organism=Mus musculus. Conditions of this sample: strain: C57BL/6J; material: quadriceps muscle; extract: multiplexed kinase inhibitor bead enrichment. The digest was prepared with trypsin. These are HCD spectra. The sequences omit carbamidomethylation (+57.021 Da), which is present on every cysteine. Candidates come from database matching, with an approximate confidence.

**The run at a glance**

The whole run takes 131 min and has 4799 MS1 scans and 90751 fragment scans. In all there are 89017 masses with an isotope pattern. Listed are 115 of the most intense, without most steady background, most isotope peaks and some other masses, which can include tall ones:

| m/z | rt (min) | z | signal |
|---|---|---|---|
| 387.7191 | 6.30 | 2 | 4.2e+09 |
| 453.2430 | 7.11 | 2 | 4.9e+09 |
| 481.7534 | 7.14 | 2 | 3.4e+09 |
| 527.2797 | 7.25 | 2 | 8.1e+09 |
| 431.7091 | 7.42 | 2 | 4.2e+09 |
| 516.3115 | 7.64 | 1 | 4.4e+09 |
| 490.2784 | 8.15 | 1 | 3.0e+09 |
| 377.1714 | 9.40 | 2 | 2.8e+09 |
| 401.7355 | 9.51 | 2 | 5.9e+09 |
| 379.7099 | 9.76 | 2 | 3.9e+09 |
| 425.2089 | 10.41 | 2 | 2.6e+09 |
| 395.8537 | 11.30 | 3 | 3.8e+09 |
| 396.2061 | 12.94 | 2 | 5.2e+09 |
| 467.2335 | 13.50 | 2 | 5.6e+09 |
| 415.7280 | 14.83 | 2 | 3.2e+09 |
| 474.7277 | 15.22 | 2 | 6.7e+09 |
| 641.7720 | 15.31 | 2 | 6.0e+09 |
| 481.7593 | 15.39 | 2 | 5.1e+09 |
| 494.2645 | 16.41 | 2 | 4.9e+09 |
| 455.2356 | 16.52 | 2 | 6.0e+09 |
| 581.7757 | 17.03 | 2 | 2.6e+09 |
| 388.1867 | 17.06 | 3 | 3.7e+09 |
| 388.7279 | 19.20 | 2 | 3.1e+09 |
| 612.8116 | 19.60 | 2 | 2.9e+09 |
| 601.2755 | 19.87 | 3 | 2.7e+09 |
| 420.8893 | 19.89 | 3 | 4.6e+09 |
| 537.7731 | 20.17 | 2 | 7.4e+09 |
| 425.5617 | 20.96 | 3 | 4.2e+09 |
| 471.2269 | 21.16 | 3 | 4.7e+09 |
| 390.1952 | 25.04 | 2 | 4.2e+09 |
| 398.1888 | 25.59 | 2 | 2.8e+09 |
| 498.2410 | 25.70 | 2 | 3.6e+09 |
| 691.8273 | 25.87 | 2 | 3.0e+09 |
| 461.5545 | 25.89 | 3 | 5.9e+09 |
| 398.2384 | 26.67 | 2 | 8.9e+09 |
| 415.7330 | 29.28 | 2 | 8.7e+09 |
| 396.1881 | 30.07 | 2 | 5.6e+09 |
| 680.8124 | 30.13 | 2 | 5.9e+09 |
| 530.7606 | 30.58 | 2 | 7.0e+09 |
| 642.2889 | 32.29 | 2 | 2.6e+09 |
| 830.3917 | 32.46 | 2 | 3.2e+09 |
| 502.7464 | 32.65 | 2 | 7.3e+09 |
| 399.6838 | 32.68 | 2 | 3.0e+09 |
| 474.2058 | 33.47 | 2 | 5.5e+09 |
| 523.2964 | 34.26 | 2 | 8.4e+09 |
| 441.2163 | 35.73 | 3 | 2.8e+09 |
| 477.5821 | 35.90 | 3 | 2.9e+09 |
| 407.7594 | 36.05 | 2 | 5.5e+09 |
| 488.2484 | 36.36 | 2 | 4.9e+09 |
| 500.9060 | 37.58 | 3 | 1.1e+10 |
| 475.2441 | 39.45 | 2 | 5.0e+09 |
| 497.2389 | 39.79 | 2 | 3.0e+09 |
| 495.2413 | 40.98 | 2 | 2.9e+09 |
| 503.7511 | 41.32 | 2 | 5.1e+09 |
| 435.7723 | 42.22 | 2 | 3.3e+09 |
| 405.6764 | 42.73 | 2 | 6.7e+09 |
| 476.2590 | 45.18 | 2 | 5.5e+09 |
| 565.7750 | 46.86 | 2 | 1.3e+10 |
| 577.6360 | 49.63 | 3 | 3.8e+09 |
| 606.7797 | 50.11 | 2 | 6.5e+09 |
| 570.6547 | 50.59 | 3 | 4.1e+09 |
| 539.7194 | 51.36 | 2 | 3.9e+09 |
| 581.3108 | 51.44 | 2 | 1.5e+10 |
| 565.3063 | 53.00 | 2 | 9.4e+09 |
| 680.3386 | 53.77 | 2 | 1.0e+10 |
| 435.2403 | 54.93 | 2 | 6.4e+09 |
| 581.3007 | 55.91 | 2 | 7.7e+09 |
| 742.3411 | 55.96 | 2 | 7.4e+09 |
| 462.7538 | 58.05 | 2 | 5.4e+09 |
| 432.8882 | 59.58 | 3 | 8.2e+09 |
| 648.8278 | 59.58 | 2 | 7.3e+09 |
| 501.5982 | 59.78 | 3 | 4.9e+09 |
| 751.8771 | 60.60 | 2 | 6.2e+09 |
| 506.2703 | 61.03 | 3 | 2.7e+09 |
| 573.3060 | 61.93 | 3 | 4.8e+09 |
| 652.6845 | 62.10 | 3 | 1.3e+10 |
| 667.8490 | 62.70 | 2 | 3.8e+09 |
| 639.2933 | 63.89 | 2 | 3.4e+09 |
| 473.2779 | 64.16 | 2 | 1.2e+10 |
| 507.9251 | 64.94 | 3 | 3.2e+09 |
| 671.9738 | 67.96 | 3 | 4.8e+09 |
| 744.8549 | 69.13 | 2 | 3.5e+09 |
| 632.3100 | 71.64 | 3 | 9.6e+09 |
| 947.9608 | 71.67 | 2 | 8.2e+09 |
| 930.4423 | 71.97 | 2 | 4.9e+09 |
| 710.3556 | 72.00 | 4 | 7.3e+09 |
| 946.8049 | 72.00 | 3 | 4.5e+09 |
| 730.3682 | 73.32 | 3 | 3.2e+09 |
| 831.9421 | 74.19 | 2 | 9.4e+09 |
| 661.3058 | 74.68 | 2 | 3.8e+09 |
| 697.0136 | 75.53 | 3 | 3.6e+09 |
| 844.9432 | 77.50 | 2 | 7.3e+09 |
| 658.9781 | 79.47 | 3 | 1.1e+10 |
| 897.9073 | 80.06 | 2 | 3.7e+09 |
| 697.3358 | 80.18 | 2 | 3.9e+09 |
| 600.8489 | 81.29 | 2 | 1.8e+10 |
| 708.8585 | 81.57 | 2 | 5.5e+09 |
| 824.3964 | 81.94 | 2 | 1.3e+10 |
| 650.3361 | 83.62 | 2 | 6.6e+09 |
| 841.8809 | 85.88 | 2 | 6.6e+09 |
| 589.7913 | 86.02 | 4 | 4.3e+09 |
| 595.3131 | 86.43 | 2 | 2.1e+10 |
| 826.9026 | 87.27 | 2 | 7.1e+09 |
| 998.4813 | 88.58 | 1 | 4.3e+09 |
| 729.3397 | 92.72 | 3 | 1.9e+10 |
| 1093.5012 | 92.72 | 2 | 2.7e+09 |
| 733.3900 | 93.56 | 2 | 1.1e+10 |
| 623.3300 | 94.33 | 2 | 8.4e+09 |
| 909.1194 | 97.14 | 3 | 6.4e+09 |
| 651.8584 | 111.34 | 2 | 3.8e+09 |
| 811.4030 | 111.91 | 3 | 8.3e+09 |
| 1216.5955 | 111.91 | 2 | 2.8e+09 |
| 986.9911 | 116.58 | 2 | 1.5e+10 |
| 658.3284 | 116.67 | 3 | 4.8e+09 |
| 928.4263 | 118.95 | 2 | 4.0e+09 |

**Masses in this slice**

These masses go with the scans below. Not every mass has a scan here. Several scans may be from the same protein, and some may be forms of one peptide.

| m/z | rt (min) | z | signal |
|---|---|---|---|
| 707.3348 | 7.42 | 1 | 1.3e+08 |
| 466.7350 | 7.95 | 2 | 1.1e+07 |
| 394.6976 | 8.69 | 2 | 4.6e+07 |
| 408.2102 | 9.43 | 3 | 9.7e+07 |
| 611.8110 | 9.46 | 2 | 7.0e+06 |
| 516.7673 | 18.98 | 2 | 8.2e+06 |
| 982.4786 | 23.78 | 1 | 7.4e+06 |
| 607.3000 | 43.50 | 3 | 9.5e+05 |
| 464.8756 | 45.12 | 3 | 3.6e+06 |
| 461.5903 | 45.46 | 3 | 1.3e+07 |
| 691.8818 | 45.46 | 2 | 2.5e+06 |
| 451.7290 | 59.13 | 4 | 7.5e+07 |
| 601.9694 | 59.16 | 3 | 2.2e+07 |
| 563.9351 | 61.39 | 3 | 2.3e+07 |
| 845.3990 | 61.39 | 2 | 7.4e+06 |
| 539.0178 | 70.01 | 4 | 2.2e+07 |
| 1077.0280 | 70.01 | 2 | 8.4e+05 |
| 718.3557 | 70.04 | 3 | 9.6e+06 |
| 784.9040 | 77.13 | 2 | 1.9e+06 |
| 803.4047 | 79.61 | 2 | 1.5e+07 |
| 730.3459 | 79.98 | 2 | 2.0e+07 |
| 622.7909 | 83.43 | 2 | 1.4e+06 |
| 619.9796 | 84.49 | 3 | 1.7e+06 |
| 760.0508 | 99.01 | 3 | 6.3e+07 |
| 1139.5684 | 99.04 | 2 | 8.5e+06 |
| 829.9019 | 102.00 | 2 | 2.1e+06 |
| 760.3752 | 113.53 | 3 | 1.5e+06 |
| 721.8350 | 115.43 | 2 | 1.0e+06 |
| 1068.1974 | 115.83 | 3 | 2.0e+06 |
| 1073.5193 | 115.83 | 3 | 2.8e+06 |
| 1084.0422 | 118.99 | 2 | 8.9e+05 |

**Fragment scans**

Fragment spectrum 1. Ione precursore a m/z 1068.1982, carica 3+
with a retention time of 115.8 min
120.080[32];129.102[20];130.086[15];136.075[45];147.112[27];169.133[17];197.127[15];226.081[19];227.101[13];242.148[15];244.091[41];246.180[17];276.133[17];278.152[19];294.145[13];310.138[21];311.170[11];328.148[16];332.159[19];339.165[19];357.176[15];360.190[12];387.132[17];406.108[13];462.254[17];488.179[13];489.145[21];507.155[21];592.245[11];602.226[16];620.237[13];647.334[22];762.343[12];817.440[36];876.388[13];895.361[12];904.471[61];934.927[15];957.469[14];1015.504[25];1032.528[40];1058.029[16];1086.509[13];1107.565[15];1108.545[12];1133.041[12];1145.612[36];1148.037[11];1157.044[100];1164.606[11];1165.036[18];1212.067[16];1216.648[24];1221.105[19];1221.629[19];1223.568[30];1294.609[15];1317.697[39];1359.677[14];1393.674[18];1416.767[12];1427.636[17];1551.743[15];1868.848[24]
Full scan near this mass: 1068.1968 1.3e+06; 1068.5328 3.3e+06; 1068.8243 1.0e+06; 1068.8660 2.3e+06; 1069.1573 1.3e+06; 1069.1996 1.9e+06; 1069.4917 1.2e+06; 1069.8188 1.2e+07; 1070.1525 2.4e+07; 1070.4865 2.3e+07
Explained peaks: 129.102 [y1-H2O], 130.086 [y1-NH3], 136.075 [immonium Y], 147.112 [y1], 169.133 [internal-PV-CO], 197.127 [internal-PV], 226.081 [b2-H2O], 242.148 [internal-LQ], 244.091 [b2], 246.180 [y2], 339.165 [b3-H2O], 357.176 [b3], 360.190 [internal-PVY], 462.254 [y4], 647.334 [y6], 762.343 [b6], 817.440 [y8], 876.388 [b7], 904.471 [y9], 1015.504 [y10-NH3], 1032.528 [y10], 1058.029 [y20++], 1107.565 [y21++], 1145.612 [y11], 1216.648 [y12], 1317.697 [y13], 1359.677 [y25++], 1416.767 [y14], 1427.636 [b12], 1868.848 [b16-NH3]
Plausible peptides: {"ENLQNYNLVTDTPVYVTALQSGINASEVK, carrying a sodium ion in place of a proton (+21.982 Da) at an undetermined site": 0.90}

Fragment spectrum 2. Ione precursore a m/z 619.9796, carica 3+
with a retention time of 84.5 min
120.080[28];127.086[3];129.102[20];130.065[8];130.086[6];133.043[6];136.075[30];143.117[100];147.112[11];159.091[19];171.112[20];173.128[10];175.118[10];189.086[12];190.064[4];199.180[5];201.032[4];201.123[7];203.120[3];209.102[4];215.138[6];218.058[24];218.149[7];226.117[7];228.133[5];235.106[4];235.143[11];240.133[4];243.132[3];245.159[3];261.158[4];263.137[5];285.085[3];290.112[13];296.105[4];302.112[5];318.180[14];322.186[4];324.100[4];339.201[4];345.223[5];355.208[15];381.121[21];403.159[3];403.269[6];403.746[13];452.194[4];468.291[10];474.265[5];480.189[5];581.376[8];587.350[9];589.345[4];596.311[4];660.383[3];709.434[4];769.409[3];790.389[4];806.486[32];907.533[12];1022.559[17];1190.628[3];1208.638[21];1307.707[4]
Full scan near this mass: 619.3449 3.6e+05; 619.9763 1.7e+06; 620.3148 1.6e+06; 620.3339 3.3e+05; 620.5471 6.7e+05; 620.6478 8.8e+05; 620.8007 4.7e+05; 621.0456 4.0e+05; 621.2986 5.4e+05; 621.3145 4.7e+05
Explained peaks: 129.102 [y1-H2O], 130.086 [y1-NH3], 133.043 [immonium C(cam)], 136.075 [immonium Y], 143.117 [a2], 147.112 [y1], 159.091 [immonium W], 171.112 [b2], 190.064 [internal-GC-CO], 201.123 [y2-NH3], 209.102 [internal-HA], 218.058 [internal-GC], 218.149 [y2], 226.117 [internal-PQ], 228.133 [b3], 235.143 [internal-YV-CO], 263.137 [internal-YV], 296.105 [internal-CY-CO], 302.112 [internal-WD], 322.186 [internal-LHA], 324.100 [internal-CY], 339.201 [internal-PQI], 355.208 [y3], 381.121 [internal-GCY], 403.159 [internal-WDT], 403.746 [y7++], 468.291 [y4], 480.189 [internal-GCYV], 581.376 [y5], 589.345 [internal-PQILH], 596.311 [y10-NH3++], 660.383 [internal-PQILHA], 709.434 [y6], 806.486 [y7], 907.533 [y8], 1022.559 [y9], 1190.628 [y10-H2O], 1208.638 [y10], 1307.707 [y11]
Plausible peptides: {"GIGCYVWDTPQILHAK": 0.99}

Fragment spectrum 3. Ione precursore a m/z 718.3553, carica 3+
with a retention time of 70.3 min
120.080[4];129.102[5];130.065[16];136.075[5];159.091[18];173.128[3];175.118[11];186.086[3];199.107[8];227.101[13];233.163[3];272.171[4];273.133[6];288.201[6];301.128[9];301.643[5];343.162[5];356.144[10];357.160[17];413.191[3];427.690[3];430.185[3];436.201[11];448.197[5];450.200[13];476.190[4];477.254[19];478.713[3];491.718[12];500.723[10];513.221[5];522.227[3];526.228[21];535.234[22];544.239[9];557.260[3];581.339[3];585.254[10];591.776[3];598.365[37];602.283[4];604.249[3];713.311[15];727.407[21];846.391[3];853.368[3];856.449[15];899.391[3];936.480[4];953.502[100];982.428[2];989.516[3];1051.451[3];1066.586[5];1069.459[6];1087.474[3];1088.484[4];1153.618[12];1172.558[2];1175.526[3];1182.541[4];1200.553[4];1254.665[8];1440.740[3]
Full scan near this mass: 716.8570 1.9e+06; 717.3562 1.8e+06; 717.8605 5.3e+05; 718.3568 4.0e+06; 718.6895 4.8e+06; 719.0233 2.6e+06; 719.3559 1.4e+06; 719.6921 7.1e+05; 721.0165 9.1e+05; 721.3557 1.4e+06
Explained peaks: 120.080 [immonium F], 136.075 [immonium Y], 159.091 [immonium W], 175.118 [y1], 199.107 [internal-PE-CO], 227.101 [internal-PE], 273.133 [a2], 288.201 [y2], 301.128 [b2], 356.144 [internal-PEE], 357.160 [b5++], 413.191 [internal-FHQ], 430.185 [b3-H2O], 448.197 [b3], 450.200 [b6++], 477.254 [y8++], 491.718 [b7-H2O++], 500.723 [b7++], 535.234 [b8-H2O++], 544.239 [b8++], 557.260 [a4], 581.339 [y5-NH3], 585.254 [b4], 591.776 [b9-H2O++], 598.365 [y5], 713.311 [b5], 727.407 [y6], 856.449 [y7], 899.391 [b6], 936.480 [y8-NH3], 953.502 [y8], 982.428 [b7-H2O], 1066.586 [y9], 1069.459 [b8-H2O], 1087.474 [b8], 1088.484 [b8 isotope], 1153.618 [y10], 1172.558 [a9], 1182.541 [b9-H2O], 1200.553 [b9], 1254.665 [y11], 1440.740 [y12]
Plausible peptides: {"HYFHQWTSLPEEPNVIR": 0.99}

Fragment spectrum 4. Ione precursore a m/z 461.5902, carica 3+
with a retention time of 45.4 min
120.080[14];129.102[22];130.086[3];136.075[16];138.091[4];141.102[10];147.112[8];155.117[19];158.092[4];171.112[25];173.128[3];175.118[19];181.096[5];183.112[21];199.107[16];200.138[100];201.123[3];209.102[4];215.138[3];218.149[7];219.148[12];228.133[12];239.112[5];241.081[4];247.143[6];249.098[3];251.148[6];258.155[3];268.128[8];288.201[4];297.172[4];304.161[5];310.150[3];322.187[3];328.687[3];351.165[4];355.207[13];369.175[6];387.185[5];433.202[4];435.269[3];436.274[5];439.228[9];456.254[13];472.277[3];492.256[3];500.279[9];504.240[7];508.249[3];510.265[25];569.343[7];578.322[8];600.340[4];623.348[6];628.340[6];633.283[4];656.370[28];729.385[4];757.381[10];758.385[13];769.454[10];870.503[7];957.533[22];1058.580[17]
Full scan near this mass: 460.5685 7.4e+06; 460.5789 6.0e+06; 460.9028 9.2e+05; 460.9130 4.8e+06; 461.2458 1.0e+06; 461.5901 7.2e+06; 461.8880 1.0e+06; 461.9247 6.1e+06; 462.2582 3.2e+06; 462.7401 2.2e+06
Explained peaks: 129.102 [y1-H2O], 130.086 [y1-NH3], 147.112 [y1], 171.112 [internal-PT-CO], 181.096 [internal-PT-H2O], 199.107 [internal-PT], 200.138 [a2], 201.123 [y2-NH3], 209.102 [internal-HA], 215.138 [internal-TL], 218.149 [y2], 228.133 [b2], 239.112 [internal-TH], 310.150 [internal-THA], 328.687 [y6++], 355.207 [y3], 387.185 [internal-PTST], 439.228 [y4-NH3], 456.254 [y4], 569.343 [y5], 578.322 [y11++], 656.370 [y6], 769.454 [y7], 870.503 [y8], 957.533 [y9], 1058.580 [y10]
Plausible peptides: {"NLPTSTLSLTHAK": 0.99}

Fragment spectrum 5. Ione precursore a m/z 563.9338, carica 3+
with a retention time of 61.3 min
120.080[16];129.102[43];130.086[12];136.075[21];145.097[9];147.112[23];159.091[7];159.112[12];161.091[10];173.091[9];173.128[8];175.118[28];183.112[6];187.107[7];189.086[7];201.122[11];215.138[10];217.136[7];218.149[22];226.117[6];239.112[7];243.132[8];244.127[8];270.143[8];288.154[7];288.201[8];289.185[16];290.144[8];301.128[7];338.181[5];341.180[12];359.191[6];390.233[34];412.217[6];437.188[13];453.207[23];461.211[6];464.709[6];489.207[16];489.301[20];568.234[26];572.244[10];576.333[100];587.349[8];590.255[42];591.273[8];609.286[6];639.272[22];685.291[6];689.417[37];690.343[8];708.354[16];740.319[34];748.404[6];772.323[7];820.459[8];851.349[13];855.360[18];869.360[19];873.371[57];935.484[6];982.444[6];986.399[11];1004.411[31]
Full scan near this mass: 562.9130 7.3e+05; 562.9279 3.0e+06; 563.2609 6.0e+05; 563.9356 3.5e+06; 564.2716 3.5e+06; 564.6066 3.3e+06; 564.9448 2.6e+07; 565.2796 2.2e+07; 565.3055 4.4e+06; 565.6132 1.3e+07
Explained peaks: 136.075 [immonium Y], 175.118 [y1], 226.117 [b2-H2O], 244.127 [b2], 290.144 [y2], 453.207 [y3], 568.234 [y4], 591.273 [b5-H2O], 609.286 [b5], 639.272 [y5], 690.343 [b6-H2O], 708.354 [b6], 740.319 [y6], 851.349 [y7-H2O], 869.360 [y7], 982.444 [y8]
Plausible peptides: {"DKYTTVLETADYDR": 0.99}

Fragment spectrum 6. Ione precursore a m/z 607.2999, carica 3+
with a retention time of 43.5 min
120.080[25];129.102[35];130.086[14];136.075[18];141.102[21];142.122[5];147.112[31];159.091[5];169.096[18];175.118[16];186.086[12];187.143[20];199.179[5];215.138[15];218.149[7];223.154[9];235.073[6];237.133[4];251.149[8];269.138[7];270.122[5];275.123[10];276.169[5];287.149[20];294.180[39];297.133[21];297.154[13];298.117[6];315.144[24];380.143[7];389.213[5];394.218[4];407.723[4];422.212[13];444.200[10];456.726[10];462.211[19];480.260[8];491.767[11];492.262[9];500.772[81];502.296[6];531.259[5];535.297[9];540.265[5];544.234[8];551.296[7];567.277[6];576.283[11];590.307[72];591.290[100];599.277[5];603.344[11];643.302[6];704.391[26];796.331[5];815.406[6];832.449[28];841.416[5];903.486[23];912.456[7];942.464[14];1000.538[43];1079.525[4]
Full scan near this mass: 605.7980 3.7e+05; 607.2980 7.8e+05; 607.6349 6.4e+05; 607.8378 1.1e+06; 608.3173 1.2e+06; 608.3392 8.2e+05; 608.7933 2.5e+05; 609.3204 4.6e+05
Explained peaks: 129.102 [y1-H2O], 130.086 [y1-NH3], 147.112 [y1], 186.086 [b2], 218.149 [y2], 394.218 [a4], 422.212 [b4], 535.297 [b5], 643.302 [y11++]
Plausible peptides: {"ANVHIPNDM[+15.9949]MNHVLAK": 0.45, "ANVHIPNDMM[+15.9949]NHVLAK": 0.40}
Probable second peptide in the scan: LTPAQTTLVDR [z=2] - 175.118 [y1], 215.138 [b2], 389.213 [y3], 502.296 [y4], 603.344 [y5], 704.391 [y6], 832.449 [y7], 903.486 [y8], 1000.538 [y9]

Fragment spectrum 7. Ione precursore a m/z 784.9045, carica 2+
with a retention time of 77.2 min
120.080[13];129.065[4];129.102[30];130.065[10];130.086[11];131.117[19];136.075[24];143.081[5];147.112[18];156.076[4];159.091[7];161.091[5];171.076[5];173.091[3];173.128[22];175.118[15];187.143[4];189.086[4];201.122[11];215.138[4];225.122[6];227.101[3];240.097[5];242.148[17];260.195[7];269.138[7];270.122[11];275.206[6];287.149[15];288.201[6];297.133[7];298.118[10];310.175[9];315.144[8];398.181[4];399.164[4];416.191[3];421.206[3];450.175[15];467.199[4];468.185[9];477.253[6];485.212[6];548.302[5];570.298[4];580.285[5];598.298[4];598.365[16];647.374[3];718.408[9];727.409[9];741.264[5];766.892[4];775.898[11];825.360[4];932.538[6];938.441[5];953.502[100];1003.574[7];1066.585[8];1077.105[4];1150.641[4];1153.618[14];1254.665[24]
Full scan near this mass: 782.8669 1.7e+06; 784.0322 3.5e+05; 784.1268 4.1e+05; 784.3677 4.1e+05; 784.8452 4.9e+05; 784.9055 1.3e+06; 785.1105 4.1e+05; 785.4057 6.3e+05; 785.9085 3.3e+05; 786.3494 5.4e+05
Compared with scan 3, the neutral mass is about 584.25 Da lighter. Shared peaks include scan 3's y2, y5, y6, y8, y8++, y9, y10 and y11. Moved by the same mass: scan 3's b6 to 315.144 (b2 here).
Explained peaks: 159.091 [immonium W], 161.091 [internal-TS-CO], 171.076 [internal-TS-H2O], 173.128 [internal-SL-CO], 175.118 [y1], 189.086 [internal-TS], 201.122 [internal-SL], 227.101 [internal-PE], 287.149 [a2], 288.201 [y2], 297.133 [b2-H2O], 298.118 [b2-NH3], 315.144 [b2], 398.181 [b3-H2O], 399.164 [b3-NH3], 416.191 [b3], 477.253 [y8++], 485.212 [b4-H2O], 598.298 [b5-H2O], 598.365 [y5], 727.409 [y6], 775.898 [precursor-H2O++], 953.502 [y8], 1066.585 [y9], 1153.618 [y10], 1254.665 [y11]
Plausible peptides: {"QWTSLPEEPNVIR": 0.99}

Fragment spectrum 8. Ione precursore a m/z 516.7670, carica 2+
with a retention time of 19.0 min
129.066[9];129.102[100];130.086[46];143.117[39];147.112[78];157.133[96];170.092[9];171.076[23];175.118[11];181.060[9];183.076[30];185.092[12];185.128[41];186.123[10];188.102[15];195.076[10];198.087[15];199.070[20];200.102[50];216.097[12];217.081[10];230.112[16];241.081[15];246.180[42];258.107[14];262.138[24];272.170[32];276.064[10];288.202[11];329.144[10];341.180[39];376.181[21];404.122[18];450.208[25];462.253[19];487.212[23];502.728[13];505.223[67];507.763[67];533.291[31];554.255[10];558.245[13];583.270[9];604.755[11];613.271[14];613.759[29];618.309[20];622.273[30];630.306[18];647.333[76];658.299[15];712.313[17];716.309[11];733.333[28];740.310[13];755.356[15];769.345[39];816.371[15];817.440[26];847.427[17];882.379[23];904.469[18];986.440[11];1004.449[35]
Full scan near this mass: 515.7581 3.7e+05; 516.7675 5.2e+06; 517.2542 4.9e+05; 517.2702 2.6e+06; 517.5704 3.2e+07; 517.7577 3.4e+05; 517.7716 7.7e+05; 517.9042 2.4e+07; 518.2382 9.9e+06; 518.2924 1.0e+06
Compared with scan 1, this peptide measures about 2170.05 Da lighter. Shared peaks include that scan's y1, y2, y4, y6, y8 and y9.
Explained peaks: 129.102 [y1-H2O], 130.086 [y1-NH3], 147.112 [y1], 188.102 [a2], 198.087 [b2-H2O], 199.070 [b2-NH3], 216.097 [b2], 246.180 [y2], 462.253 [y4], 507.763 [precursor-H2O++], 533.291 [y5], 554.255 [b6-NH3], 630.306 [y6-NH3], 647.333 [y6], 769.345 [b8-H2O], 817.440 [y8], 904.469 [y9]
Plausible peptides: {"QSGINASEVK": 0.99}

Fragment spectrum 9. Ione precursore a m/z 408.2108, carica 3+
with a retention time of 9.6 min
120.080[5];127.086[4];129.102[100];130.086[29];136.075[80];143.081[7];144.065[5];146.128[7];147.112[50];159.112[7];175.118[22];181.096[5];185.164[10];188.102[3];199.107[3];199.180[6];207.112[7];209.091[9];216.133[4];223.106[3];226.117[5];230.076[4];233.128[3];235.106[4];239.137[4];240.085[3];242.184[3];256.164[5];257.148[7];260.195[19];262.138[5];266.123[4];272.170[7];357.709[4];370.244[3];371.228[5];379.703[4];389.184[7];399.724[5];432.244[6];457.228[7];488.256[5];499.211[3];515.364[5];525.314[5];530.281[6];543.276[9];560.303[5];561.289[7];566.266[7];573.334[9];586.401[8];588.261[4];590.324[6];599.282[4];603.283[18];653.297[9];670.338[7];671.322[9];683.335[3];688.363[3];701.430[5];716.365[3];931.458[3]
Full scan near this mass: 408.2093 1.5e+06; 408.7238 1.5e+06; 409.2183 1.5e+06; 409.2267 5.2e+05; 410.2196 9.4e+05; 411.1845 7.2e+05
Explained peaks: 129.102 [y1-H2O], 130.086 [y1-NH3], 136.075 [immonium Y], 147.112 [y1], 242.184 [y2-H2O], 260.195 [y2], 370.244 [y3-H2O], 371.228 [y3-NH3], 457.228 [y7-H2O++], 525.314 [y4], 530.281 [y8++], 931.458 [y7]
Plausible peptides: {"YKENYHQIK": 0.99}

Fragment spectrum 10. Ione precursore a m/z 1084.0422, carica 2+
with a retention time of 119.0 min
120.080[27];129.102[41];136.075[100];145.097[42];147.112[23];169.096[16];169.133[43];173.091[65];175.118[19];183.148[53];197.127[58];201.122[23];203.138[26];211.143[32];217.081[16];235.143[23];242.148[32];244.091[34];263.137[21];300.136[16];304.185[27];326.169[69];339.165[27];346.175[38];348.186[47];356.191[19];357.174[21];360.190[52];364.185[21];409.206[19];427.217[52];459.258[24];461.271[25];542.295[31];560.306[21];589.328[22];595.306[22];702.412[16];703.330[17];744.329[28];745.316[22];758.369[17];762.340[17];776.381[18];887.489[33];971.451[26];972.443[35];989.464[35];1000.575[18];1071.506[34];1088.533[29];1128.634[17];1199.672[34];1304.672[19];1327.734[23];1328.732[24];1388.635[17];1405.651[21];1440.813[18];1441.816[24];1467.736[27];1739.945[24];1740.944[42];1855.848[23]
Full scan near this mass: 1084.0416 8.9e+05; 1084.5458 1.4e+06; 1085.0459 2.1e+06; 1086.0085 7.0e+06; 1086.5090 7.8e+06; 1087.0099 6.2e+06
Compared with scan 1, this peptide measures about 1035.50 Da lighter. Recurring here: scan 1's b2, b3 and b6.
Explained peaks: 136.075 [immonium Y], 203.138 [y2], 244.091 [b2], 304.185 [y3], 339.165 [b3-H2O], 346.175 [internal-YVT-H2O], 356.191 [internal-NLQ], 357.174 [b3], 360.190 [internal-PVY], 364.185 [internal-YVT], 459.258 [internal-PVYV], 560.306 [internal-PVYVT], 744.329 [b6-H2O], 745.316 [b6-NH3], 762.340 [b6], 971.451 [b8-H2O], 972.443 [b8-NH3], 989.464 [b8], 1071.506 [b9-NH3], 1088.533 [b9], 1388.635 [b12-NH3], 1405.651 [b12]
Plausible peptides: {"ENLQNYNLVTDTPVYVTAL": 0.90}

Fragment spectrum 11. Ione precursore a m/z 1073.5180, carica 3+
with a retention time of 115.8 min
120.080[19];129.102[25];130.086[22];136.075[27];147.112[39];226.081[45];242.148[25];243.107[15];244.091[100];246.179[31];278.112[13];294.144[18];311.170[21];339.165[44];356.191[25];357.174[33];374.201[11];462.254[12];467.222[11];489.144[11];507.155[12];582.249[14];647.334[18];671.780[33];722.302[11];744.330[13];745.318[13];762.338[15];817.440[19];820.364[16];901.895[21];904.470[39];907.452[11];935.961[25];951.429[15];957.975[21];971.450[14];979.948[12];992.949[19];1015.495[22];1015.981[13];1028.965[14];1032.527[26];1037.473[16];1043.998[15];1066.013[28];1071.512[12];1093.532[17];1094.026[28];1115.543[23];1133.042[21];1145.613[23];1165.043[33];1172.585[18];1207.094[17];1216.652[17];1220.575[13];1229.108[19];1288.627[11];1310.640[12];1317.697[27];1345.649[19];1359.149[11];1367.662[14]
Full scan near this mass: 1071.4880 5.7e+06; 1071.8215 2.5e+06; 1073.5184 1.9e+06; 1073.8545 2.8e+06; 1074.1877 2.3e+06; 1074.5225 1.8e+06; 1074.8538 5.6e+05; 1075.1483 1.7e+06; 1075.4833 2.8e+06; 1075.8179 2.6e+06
Explained peaks: -
Plausible peptides: unassigned

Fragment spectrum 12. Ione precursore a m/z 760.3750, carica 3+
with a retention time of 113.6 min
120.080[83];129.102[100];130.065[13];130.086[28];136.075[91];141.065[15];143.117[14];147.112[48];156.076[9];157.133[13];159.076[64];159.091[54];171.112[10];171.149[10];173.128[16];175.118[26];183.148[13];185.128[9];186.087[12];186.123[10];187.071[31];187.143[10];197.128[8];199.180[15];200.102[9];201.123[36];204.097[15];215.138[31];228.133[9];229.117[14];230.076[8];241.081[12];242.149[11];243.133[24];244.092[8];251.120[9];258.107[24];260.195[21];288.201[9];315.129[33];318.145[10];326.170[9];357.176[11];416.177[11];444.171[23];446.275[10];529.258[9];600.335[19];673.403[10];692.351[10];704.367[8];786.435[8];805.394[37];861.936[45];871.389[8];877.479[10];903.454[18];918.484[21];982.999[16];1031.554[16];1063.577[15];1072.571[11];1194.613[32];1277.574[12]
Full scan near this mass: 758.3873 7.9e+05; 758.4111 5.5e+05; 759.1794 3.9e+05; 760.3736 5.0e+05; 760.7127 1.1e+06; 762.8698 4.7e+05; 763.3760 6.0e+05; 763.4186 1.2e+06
Explained peaks: 129.102 [y1-H2O], 130.086 [y1-NH3], 136.075 [immonium Y], 147.112 [y1], 159.076 [a2], 159.091 [immonium W], 173.128 [internal-LS-CO], 187.071 [b2], 200.102 [internal-AQ], 201.123 [internal-LS], 215.138 [internal-EI-CO], 228.133 [internal-LN], 229.117 [internal-DL], 230.076 [internal-DN], 243.133 [internal-EI], 258.107 [internal-QE], 260.195 [y2], 315.129 [b3], 416.177 [a4], 444.171 [b4], 446.275 [y3], 673.403 [y5], 704.367 [y11++], 805.394 [y13++], 861.936 [y14++], 903.454 [y7], 918.484 [y15++], 982.999 [y16++], 1031.554 [y8], 1194.613 [y9]
Plausible peptides: {"N[+0.9840]AQEILSDNVYKDDLNWLK": 0.75, "NAQ[+0.9840]EILSDNVYKDDLNWLK": 0.25}

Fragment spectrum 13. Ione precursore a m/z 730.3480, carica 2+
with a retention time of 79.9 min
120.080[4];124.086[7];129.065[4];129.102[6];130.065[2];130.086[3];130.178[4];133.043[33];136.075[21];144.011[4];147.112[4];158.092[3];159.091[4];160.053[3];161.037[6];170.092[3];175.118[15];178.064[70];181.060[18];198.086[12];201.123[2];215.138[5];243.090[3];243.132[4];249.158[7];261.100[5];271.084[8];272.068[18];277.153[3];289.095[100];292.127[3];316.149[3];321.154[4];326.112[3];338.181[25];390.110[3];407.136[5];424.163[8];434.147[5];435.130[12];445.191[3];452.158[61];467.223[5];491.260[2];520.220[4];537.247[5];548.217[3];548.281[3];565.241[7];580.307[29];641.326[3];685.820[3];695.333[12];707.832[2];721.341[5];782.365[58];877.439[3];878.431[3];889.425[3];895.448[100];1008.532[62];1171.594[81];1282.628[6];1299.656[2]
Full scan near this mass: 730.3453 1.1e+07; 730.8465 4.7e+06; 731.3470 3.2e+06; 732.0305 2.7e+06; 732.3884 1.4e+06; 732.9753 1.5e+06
Explained peaks: 133.043 [a1], 136.075 [immonium Y], 158.092 [y1-NH3], 175.118 [y1], 201.123 [internal-LS], 215.138 [internal-LE-CO], 243.132 [internal-LE], 249.158 [internal-YI-CO], 261.100 [a2], 271.084 [b2-H2O], 272.068 [b2-NH3], 277.153 [internal-YI], 289.095 [b2], 292.127 [internal-QY], 316.149 [internal-LSD], 321.154 [y2-NH3], 338.181 [y2], 424.163 [a3], 434.147 [b3-H2O], 435.130 [b3-NH3], 445.191 [internal-SDLE], 452.158 [b3], 467.223 [y3], 537.247 [a4], 548.217 [b4-NH3], 565.241 [b4], 580.307 [y4], 641.326 [y10-H2O++], 695.333 [y5], 721.341 [precursor-H2O++], 782.365 [y6], 877.439 [y7-H2O], 895.448 [y7], 1008.532 [y8], 1171.594 [y9], 1282.628 [y10-NH3], 1299.656 [y10]
Plausible peptides: {"CQYILSDLEYR": 0.99}

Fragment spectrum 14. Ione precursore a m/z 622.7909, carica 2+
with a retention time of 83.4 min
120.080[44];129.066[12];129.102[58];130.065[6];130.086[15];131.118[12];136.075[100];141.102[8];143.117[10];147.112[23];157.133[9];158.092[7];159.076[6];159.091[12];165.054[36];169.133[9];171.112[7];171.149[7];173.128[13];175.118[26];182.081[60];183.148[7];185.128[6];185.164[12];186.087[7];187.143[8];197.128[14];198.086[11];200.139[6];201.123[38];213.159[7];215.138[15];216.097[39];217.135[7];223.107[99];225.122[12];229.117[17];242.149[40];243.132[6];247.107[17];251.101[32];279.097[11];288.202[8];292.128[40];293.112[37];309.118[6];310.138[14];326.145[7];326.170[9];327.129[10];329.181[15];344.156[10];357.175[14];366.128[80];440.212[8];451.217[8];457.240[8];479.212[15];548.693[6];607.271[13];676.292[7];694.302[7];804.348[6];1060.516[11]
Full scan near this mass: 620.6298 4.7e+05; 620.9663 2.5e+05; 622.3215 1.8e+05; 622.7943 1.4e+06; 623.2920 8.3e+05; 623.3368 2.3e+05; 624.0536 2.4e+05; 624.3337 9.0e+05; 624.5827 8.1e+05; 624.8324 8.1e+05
Explained peaks: 136.075 [immonium Y], 182.081 [y1], 223.107 [a2], 251.101 [b2], 292.128 [y2-H2O], 293.112 [y2-NH3], 310.138 [y2], 326.145 [internal-QSQ-H2O], 329.181 [internal-LQS], 344.156 [internal-QSQ], 357.175 [internal-DLQ], 366.128 [b3], 451.217 [a4], 457.240 [internal-LQSQ], 479.212 [b4], 607.271 [b5], 676.292 [b6-H2O], 694.302 [b6], 804.348 [b7-H2O]
Plausible peptides: {"SYDLQSQLQY": 0.99}

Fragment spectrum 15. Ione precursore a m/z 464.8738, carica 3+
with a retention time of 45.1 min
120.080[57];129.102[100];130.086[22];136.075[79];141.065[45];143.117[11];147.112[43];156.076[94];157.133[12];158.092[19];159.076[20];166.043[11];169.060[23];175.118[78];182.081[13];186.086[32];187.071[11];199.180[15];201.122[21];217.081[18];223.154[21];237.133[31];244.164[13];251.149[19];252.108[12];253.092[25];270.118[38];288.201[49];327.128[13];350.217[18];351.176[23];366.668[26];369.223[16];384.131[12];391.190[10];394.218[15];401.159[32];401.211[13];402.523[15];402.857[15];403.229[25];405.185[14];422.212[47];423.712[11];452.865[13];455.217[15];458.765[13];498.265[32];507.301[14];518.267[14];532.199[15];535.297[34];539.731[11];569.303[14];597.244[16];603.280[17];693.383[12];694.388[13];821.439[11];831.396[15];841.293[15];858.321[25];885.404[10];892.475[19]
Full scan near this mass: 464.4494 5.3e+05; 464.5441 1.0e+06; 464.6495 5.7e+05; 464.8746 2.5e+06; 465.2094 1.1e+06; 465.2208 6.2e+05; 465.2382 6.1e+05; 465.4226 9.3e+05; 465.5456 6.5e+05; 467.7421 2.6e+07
Explained peaks: 156.076 [y1], 158.092 [a2], 169.060 [b2-NH3], 186.086 [b2], 252.108 [y2-H2O], 253.092 [y2-NH3], 270.118 [y2], 327.128 [internal-PND], 350.217 [internal-VHI], 351.176 [internal-NVH], 384.131 [y3-NH3], 394.218 [a4], 401.159 [y3], 405.185 [b4-NH3], 422.212 [b4], 507.301 [a5], 518.267 [b5-NH3], 532.199 [y4], 535.297 [b5], 841.293 [y7-NH3], 858.321 [y7]
Plausible peptides: {"ANVHIPNDMMNH": 0.99}

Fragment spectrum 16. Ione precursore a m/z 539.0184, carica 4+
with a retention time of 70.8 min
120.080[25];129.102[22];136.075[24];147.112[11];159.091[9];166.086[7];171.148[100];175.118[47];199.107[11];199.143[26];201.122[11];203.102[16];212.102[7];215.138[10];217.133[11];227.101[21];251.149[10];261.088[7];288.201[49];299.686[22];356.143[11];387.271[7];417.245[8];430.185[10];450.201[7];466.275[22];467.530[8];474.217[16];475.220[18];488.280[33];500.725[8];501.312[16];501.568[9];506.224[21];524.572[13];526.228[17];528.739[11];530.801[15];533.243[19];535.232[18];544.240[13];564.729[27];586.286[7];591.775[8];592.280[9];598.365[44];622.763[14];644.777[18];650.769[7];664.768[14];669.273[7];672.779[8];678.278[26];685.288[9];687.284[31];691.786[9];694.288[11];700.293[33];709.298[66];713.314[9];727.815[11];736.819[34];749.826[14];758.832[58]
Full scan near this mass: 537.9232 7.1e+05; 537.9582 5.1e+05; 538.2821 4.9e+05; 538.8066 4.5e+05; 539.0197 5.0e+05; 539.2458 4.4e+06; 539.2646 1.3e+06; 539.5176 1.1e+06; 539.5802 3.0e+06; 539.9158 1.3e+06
The same neutral mass as scan 3, at another charge and at about the same time. The peaks in common include scan 3's b5, b6++, b7++, b8++, y1, y2 and y5.
Explained peaks: 120.080 [immonium F], 136.075 [immonium Y], 159.091 [immonium W], 175.118 [y1], 288.201 [y2], 299.686 [y5++], 356.143 [internal-PEE], 387.271 [y3], 430.185 [b3-H2O], 450.201 [b6++], 500.725 [b7++], 501.312 [y4], 535.232 [b8-H2O++], 544.240 [b8++], 591.775 [b9-H2O++], 592.280 [b9-H2O++ isotope], 598.365 [y5], 713.314 [b5]
Plausible peptides: {"HYFHQWTSLPEEPNVIR": 0.99}

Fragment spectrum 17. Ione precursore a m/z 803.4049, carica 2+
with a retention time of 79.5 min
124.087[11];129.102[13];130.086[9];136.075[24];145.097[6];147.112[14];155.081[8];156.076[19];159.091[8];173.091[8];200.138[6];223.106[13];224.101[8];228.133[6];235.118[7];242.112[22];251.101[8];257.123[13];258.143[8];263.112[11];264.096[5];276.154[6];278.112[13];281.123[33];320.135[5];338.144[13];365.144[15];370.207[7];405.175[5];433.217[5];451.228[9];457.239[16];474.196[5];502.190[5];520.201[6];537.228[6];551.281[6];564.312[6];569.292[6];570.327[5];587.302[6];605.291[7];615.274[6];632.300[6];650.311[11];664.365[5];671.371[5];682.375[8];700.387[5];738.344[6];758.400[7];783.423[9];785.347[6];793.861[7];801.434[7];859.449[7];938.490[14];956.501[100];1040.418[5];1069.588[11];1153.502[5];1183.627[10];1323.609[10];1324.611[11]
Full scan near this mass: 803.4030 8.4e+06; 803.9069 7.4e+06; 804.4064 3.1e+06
Explained peaks: 136.075 [immonium Y], 145.097 [a2], 155.081 [b2-H2O], 156.076 [y1], 173.091 [b2], 200.138 [internal-NL-CO], 223.106 [internal-SY-CO], 228.133 [internal-NL], 242.112 [b3-H2O], 251.101 [internal-SY], 257.123 [y2], 278.112 [internal-YN], 365.144 [internal-SYN], 370.207 [y3], 405.175 [b4-H2O], 457.239 [y4], 520.201 [b5-NH3], 537.228 [b5], 570.327 [y5], 587.302 [internal-PTSTLS], 632.300 [b6-H2O], 650.311 [b6], 671.371 [y6], 758.400 [y7], 859.449 [y8], 938.490 [y9-H2O], 956.501 [y9], 1069.588 [y10], 1183.627 [y11]
Plausible peptides: {"ATSYNLPTSTLSLTH": 0.99}

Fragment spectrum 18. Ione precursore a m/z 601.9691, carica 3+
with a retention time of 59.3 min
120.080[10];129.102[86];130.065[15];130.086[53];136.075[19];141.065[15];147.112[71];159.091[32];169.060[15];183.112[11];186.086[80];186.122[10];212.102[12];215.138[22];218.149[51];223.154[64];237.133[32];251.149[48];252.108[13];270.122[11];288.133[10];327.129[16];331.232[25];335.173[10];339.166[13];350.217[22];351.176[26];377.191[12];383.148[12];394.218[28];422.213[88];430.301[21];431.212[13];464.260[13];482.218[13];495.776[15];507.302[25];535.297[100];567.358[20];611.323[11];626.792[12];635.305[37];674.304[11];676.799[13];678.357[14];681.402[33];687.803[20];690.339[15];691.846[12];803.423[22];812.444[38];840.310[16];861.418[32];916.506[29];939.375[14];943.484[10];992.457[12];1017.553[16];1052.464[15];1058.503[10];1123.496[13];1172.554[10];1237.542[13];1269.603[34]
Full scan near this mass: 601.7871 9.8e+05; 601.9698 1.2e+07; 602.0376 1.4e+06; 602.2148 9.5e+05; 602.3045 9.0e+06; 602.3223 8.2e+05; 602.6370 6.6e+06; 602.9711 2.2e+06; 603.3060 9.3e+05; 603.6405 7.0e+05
Compared with scan 15, this peptide measures about 411.29 Da heavier. Shared peaks include scan 15's b2, b4 and b5. Moved by the same mass: that scan's y1 to 567.358 (y5 here), y2 to 681.402 (y6 here), y3 to 812.444 (y7 here), y4 to 943.484 (y8 here), y7 to 1269.603 (y11 here).
Explained peaks: 129.102 [y1-H2O], 130.086 [y1-NH3], 147.112 [y1], 169.060 [b2-NH3], 186.086 [b2], 212.102 [internal-PN], 218.149 [y2], 223.154 [internal-HI-CO], 237.133 [internal-VH], 251.149 [internal-HI], 252.108 [internal-NH], 327.129 [internal-PND], 331.232 [y3], 350.217 [internal-VHI], 351.176 [internal-NVH], 383.148 [internal-MNH], 394.218 [a4], 422.213 [b4], 430.301 [y4], 431.212 [b8++], 464.260 [internal-NVHI], 482.218 [internal-MNHV], 507.302 [a5], 535.297 [b5], 567.358 [y5], 626.792 [y11-NH3++], 635.305 [y11++], 681.402 [y6], 687.803 [b12++], 691.846 [y12++], 812.444 [y7], 861.418 [b8], 943.484 [y8], 992.457 [b9], 1058.503 [y9], 1123.496 [b10], 1172.554 [y10], 1237.542 [b11], 1269.603 [y11]
Plausible peptides: {"ANVHIPNDMMNHVLAK": 0.99}

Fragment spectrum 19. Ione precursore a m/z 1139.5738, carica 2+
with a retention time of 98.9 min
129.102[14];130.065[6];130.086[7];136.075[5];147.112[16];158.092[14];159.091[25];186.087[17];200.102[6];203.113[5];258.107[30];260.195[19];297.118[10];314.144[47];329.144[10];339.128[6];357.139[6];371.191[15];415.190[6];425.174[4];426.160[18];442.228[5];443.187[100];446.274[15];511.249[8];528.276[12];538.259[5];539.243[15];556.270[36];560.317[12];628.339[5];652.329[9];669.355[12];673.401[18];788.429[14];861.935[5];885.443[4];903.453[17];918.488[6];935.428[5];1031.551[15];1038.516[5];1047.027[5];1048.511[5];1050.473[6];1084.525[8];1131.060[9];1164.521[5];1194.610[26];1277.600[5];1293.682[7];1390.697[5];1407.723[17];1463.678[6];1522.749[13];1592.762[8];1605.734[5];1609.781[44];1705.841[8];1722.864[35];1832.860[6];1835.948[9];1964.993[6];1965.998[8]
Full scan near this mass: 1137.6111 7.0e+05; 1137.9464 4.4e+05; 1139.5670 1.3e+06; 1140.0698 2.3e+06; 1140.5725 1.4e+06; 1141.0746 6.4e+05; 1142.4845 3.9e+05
Explained peaks: 129.102 [y1-H2O], 130.086 [y1-NH3], 136.075 [immonium Y], 147.112 [y1], 158.092 [a2], 159.091 [immonium W], 186.087 [b2], 200.102 [internal-AQ], 258.107 [internal-QE], 260.195 [y2], 297.118 [b3-NH3], 314.144 [b3], 329.144 [internal-AQE], 371.191 [internal-QEI], 415.190 [a4], 425.174 [b4-H2O], 426.160 [b4-NH3], 442.228 [internal-AQEI], 443.187 [b4], 446.274 [y3], 528.276 [a5], 538.259 [b5-H2O], 539.243 [b5-NH3], 556.270 [b5], 560.317 [y4], 652.329 [b6-NH3], 669.355 [b6], 673.401 [y5], 788.429 [y6], 861.935 [y14++], 885.443 [y7-H2O], 903.453 [y7], 1031.551 [y8], 1038.516 [y17-NH3++], 1047.027 [y17++], 1084.525 [b10], 1131.060 [precursor-NH3++], 1194.610 [y9], 1293.682 [y10], 1390.697 [y11-NH3], 1407.723 [y11], 1522.749 [y12], 1592.762 [y13-NH3], 1605.734 [b14], 1609.781 [y13], 1705.841 [y14-NH3], 1722.864 [y14], 1832.860 [b16], 1835.948 [y15], 1964.993 [y16], 1965.998 [y16 isotope]
Plausible peptides: {"NAQEILSDNVYKDDLNWLK": 0.90}

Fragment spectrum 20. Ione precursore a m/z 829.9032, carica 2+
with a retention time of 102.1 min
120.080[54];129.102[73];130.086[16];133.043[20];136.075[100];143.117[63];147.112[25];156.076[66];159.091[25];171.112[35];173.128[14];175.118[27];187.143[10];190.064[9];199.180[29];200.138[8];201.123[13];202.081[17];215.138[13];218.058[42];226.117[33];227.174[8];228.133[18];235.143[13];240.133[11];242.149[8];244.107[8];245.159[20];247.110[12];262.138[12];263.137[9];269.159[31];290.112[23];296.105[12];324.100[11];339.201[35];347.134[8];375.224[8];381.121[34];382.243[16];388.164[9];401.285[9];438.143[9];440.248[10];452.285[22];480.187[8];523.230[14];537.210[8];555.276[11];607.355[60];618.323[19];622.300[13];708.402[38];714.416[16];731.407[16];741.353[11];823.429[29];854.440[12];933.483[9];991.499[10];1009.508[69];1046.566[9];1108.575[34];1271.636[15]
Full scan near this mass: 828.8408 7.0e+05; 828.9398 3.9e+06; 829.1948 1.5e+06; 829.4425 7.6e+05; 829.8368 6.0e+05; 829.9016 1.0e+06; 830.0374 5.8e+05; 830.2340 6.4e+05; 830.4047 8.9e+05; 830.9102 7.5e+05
Relative to scan 2, this peptide measures about 199.13 Da lighter. Recurring here: that scan's b2 and b3. Moved by the same mass: scan 2's y4 to 269.159 (y2 here), y5 to 382.243 (y3 here), y7 to 607.355 (y5 here), y8 to 708.402 (y6 here), y9 to 823.429 (y7 here).
Explained peaks: 133.043 [immonium C(cam)], 136.075 [immonium Y], 143.117 [a2], 156.076 [y1], 159.091 [immonium W], 171.112 [b2], 190.064 [internal-GC-CO], 199.180 [internal-IL-CO], 200.138 [a3], 218.058 [internal-GC], 226.117 [internal-PQ], 227.174 [internal-IL], 228.133 [b3], 235.143 [internal-YV-CO], 242.149 [internal-QI], 263.137 [internal-YV], 269.159 [y2], 296.105 [internal-CY-CO], 324.100 [internal-CY], 339.201 [internal-PQI], 381.121 [internal-GCY], 382.243 [y3], 388.164 [b4], 440.248 [internal-TPQI], 452.285 [internal-PQIL], 480.187 [internal-GCYV], 607.355 [y5], 708.402 [y6], 823.429 [y7], 991.499 [y8-H2O], 1009.508 [y8], 1108.575 [y9], 1271.636 [y10]
Plausible peptides: {"GIGCYVWDTPQILH": 0.99}

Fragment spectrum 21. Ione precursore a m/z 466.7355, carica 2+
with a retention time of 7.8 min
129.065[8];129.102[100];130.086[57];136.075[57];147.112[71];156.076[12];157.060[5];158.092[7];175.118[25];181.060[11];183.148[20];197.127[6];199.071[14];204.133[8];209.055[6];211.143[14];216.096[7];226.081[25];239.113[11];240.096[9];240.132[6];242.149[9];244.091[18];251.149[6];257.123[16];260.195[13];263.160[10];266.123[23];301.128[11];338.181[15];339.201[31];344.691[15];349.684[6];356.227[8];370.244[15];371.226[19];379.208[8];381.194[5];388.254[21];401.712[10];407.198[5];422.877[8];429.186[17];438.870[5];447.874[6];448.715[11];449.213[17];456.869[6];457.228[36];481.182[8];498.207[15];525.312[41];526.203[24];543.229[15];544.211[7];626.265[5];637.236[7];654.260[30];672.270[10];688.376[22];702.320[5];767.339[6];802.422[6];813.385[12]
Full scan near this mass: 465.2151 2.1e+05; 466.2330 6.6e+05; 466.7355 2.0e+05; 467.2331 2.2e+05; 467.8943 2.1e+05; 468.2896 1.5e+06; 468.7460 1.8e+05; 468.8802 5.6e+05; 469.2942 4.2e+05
Explained peaks: 129.102 [y1-H2O], 130.086 [y1-NH3], 136.075 [immonium Y], 147.112 [y1], 216.096 [a2], 226.081 [b2-H2O], 242.149 [internal-QI], 244.091 [b2], 260.195 [y2], 263.160 [y4++], 266.123 [internal-HQ], 301.128 [internal-YH], 344.691 [y5++], 370.244 [y3-H2O], 371.226 [y3-NH3], 379.208 [internal-HQI], 388.254 [y3], 401.712 [y6++], 429.186 [internal-YHQ], 457.228 [precursor-H2O++], 525.312 [y4], 526.203 [b4-H2O], 543.229 [internal-NYHQ], 544.211 [b4], 654.260 [b5-H2O], 672.270 [b5], 688.376 [y5], 767.339 [b6-H2O], 802.422 [y6]
Plausible peptides: {"ENYHQIK as its M+1 isotope": 0.99}

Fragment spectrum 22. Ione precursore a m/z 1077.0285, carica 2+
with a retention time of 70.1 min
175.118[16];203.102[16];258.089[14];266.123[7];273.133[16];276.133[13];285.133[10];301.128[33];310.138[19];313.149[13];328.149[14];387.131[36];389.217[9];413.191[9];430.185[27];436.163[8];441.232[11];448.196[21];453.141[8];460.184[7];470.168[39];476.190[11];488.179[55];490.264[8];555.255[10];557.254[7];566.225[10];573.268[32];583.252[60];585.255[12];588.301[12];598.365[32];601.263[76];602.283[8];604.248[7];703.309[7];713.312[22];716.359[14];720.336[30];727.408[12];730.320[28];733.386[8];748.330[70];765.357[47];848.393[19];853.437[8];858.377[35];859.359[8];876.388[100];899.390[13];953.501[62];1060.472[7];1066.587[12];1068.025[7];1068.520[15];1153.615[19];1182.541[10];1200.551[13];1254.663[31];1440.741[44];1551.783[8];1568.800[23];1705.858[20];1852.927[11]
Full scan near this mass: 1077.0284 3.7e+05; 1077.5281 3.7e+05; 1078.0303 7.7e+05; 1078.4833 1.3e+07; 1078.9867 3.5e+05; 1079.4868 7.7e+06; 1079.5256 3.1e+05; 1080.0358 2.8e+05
The same neutral mass as scan 3, in a different charge state and at about the same time. The peaks in common include that scan's y1, y5, y6, y8, y9, y10, y11 and y12.
Explained peaks: 175.118 [y1], 273.133 [a2], 301.128 [b2], 413.191 [internal-FHQ], 430.185 [b3-H2O], 448.196 [b3], 585.255 [b4], 598.365 [y5], 713.312 [b5], 727.408 [y6], 853.437 [y14++], 899.390 [b6], 953.501 [y8], 1066.587 [y9], 1068.025 [precursor-H2O++], 1068.520 [precursor-NH3++], 1153.615 [y10], 1182.541 [b9-H2O], 1200.551 [b9], 1254.663 [y11], 1440.741 [y12], 1551.783 [y13-NH3], 1568.800 [y13], 1705.858 [y14], 1852.927 [y15]
Plausible peptides: {"HYFHQWTSLPEEPNVIR": 0.99}

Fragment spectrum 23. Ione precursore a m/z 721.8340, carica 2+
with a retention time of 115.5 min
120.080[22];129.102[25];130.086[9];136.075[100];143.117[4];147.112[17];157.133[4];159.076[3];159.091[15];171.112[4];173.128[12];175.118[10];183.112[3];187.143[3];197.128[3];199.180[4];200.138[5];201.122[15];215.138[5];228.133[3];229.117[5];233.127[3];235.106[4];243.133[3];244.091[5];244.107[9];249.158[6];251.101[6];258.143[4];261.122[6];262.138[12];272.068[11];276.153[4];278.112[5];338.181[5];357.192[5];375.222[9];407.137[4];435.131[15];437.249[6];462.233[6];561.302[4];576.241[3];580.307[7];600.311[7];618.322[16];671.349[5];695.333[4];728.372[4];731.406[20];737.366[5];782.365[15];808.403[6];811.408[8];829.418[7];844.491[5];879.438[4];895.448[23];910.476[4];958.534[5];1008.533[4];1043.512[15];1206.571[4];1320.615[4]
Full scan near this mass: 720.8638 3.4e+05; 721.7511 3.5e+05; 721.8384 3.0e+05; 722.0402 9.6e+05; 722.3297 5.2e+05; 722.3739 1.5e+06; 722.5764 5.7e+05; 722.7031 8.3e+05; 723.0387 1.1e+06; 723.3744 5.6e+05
Against scan 13, the neutral mass is about 17.03 Da lighter. Recurring here: that scan's y1, y2, y4, y5, y6, y7 and y8. Shifted by that mass: that scan's b2 to 272.068, b3 to 435.131.
Explained peaks: 136.075 [immonium Y], 175.118 [y1], 272.068 [b2], 338.181 [y2], 407.137 [a3], 435.131 [b3], 580.307 [y4], 695.333 [y5], 782.365 [y6], 895.448 [y7], 1008.533 [y8]
Plausible peptides: {"CQ[-17.0265]YILSDLEYR": 0.75}

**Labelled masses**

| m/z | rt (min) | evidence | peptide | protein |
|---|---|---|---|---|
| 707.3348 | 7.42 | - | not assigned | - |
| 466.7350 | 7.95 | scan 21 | ENYHQIK as its M+1 isotope | Neb |
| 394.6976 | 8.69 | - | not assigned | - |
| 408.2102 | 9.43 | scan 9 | YKENYHQIK | Neb |
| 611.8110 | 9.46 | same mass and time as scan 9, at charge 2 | YKENYHQIK | Neb |
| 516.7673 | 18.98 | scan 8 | QSGINASEVK | Neb |
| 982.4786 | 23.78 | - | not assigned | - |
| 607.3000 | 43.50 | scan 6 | ANVHIPNDM[+15.9949]MNHVLAK (site uncertain) | Neb |
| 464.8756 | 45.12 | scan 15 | ANVHIPNDMMNH | Neb |
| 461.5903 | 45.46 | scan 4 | NLPTSTLSLTHAK | Neb |
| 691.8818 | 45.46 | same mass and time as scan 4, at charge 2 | NLPTSTLSLTHAK | Neb |
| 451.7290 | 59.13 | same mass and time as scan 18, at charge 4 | ANVHIPNDMMNHVLAK | Neb |
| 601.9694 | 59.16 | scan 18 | ANVHIPNDMMNHVLAK | Neb |
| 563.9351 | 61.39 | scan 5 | DKYTTVLETADYDR | Neb |
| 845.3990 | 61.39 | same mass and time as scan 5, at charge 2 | DKYTTVLETADYDR | Neb |
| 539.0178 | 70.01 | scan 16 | HYFHQWTSLPEEPNVIR | Neb |
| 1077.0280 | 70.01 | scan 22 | HYFHQWTSLPEEPNVIR | Neb |
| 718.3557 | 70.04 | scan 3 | HYFHQWTSLPEEPNVIR | Neb |
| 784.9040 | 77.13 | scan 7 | QWTSLPEEPNVIR | Neb |
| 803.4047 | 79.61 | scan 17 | ATSYNLPTSTLSLTH | Neb |
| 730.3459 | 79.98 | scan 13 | CQYILSDLEYR | Neb |
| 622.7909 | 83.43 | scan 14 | SYDLQSQLQY | Neb |
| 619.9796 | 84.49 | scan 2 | GIGCYVWDTPQILHAK | Neb |
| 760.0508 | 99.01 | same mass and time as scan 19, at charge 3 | NAQEILSDNVYKDDLNWLK | Neb |
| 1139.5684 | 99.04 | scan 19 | NAQEILSDNVYKDDLNWLK | Neb |
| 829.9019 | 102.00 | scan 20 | GIGCYVWDTPQILH | Neb |
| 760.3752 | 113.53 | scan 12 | N[+0.9840]AQEILSDNVYKDDLNWLK (site uncertain) | Neb |
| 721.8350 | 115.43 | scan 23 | CQ[-17.0265]YILSDLEYR (uncertain) | Neb, if the peptide is right |
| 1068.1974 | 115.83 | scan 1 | ENLQNYNLVTDTPVYVTALQSGINASEVK, carrying a sodium ion in place of a proton (+21.982 Da) at an undetermined site | Neb |
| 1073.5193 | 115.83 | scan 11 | not assigned | - |
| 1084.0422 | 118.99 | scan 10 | ENLQNYNLVTDTPVYVTAL | Neb |

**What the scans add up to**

- Scans 1, 2, 3, 4, 5, 6, 7, 8, 9, 10, 12, 13, 14, 15, 16, 17, 18, 19, 20, 21 and 22: 17 peptides of Nebulin (Neb, A0A571BF58). These scans cover residues 5266-5281, 5283-5310, 5313-5347, 5349-5358, 5364-5415 and 5437-5453 of its 7523 residues. Scan 23 may belong here too.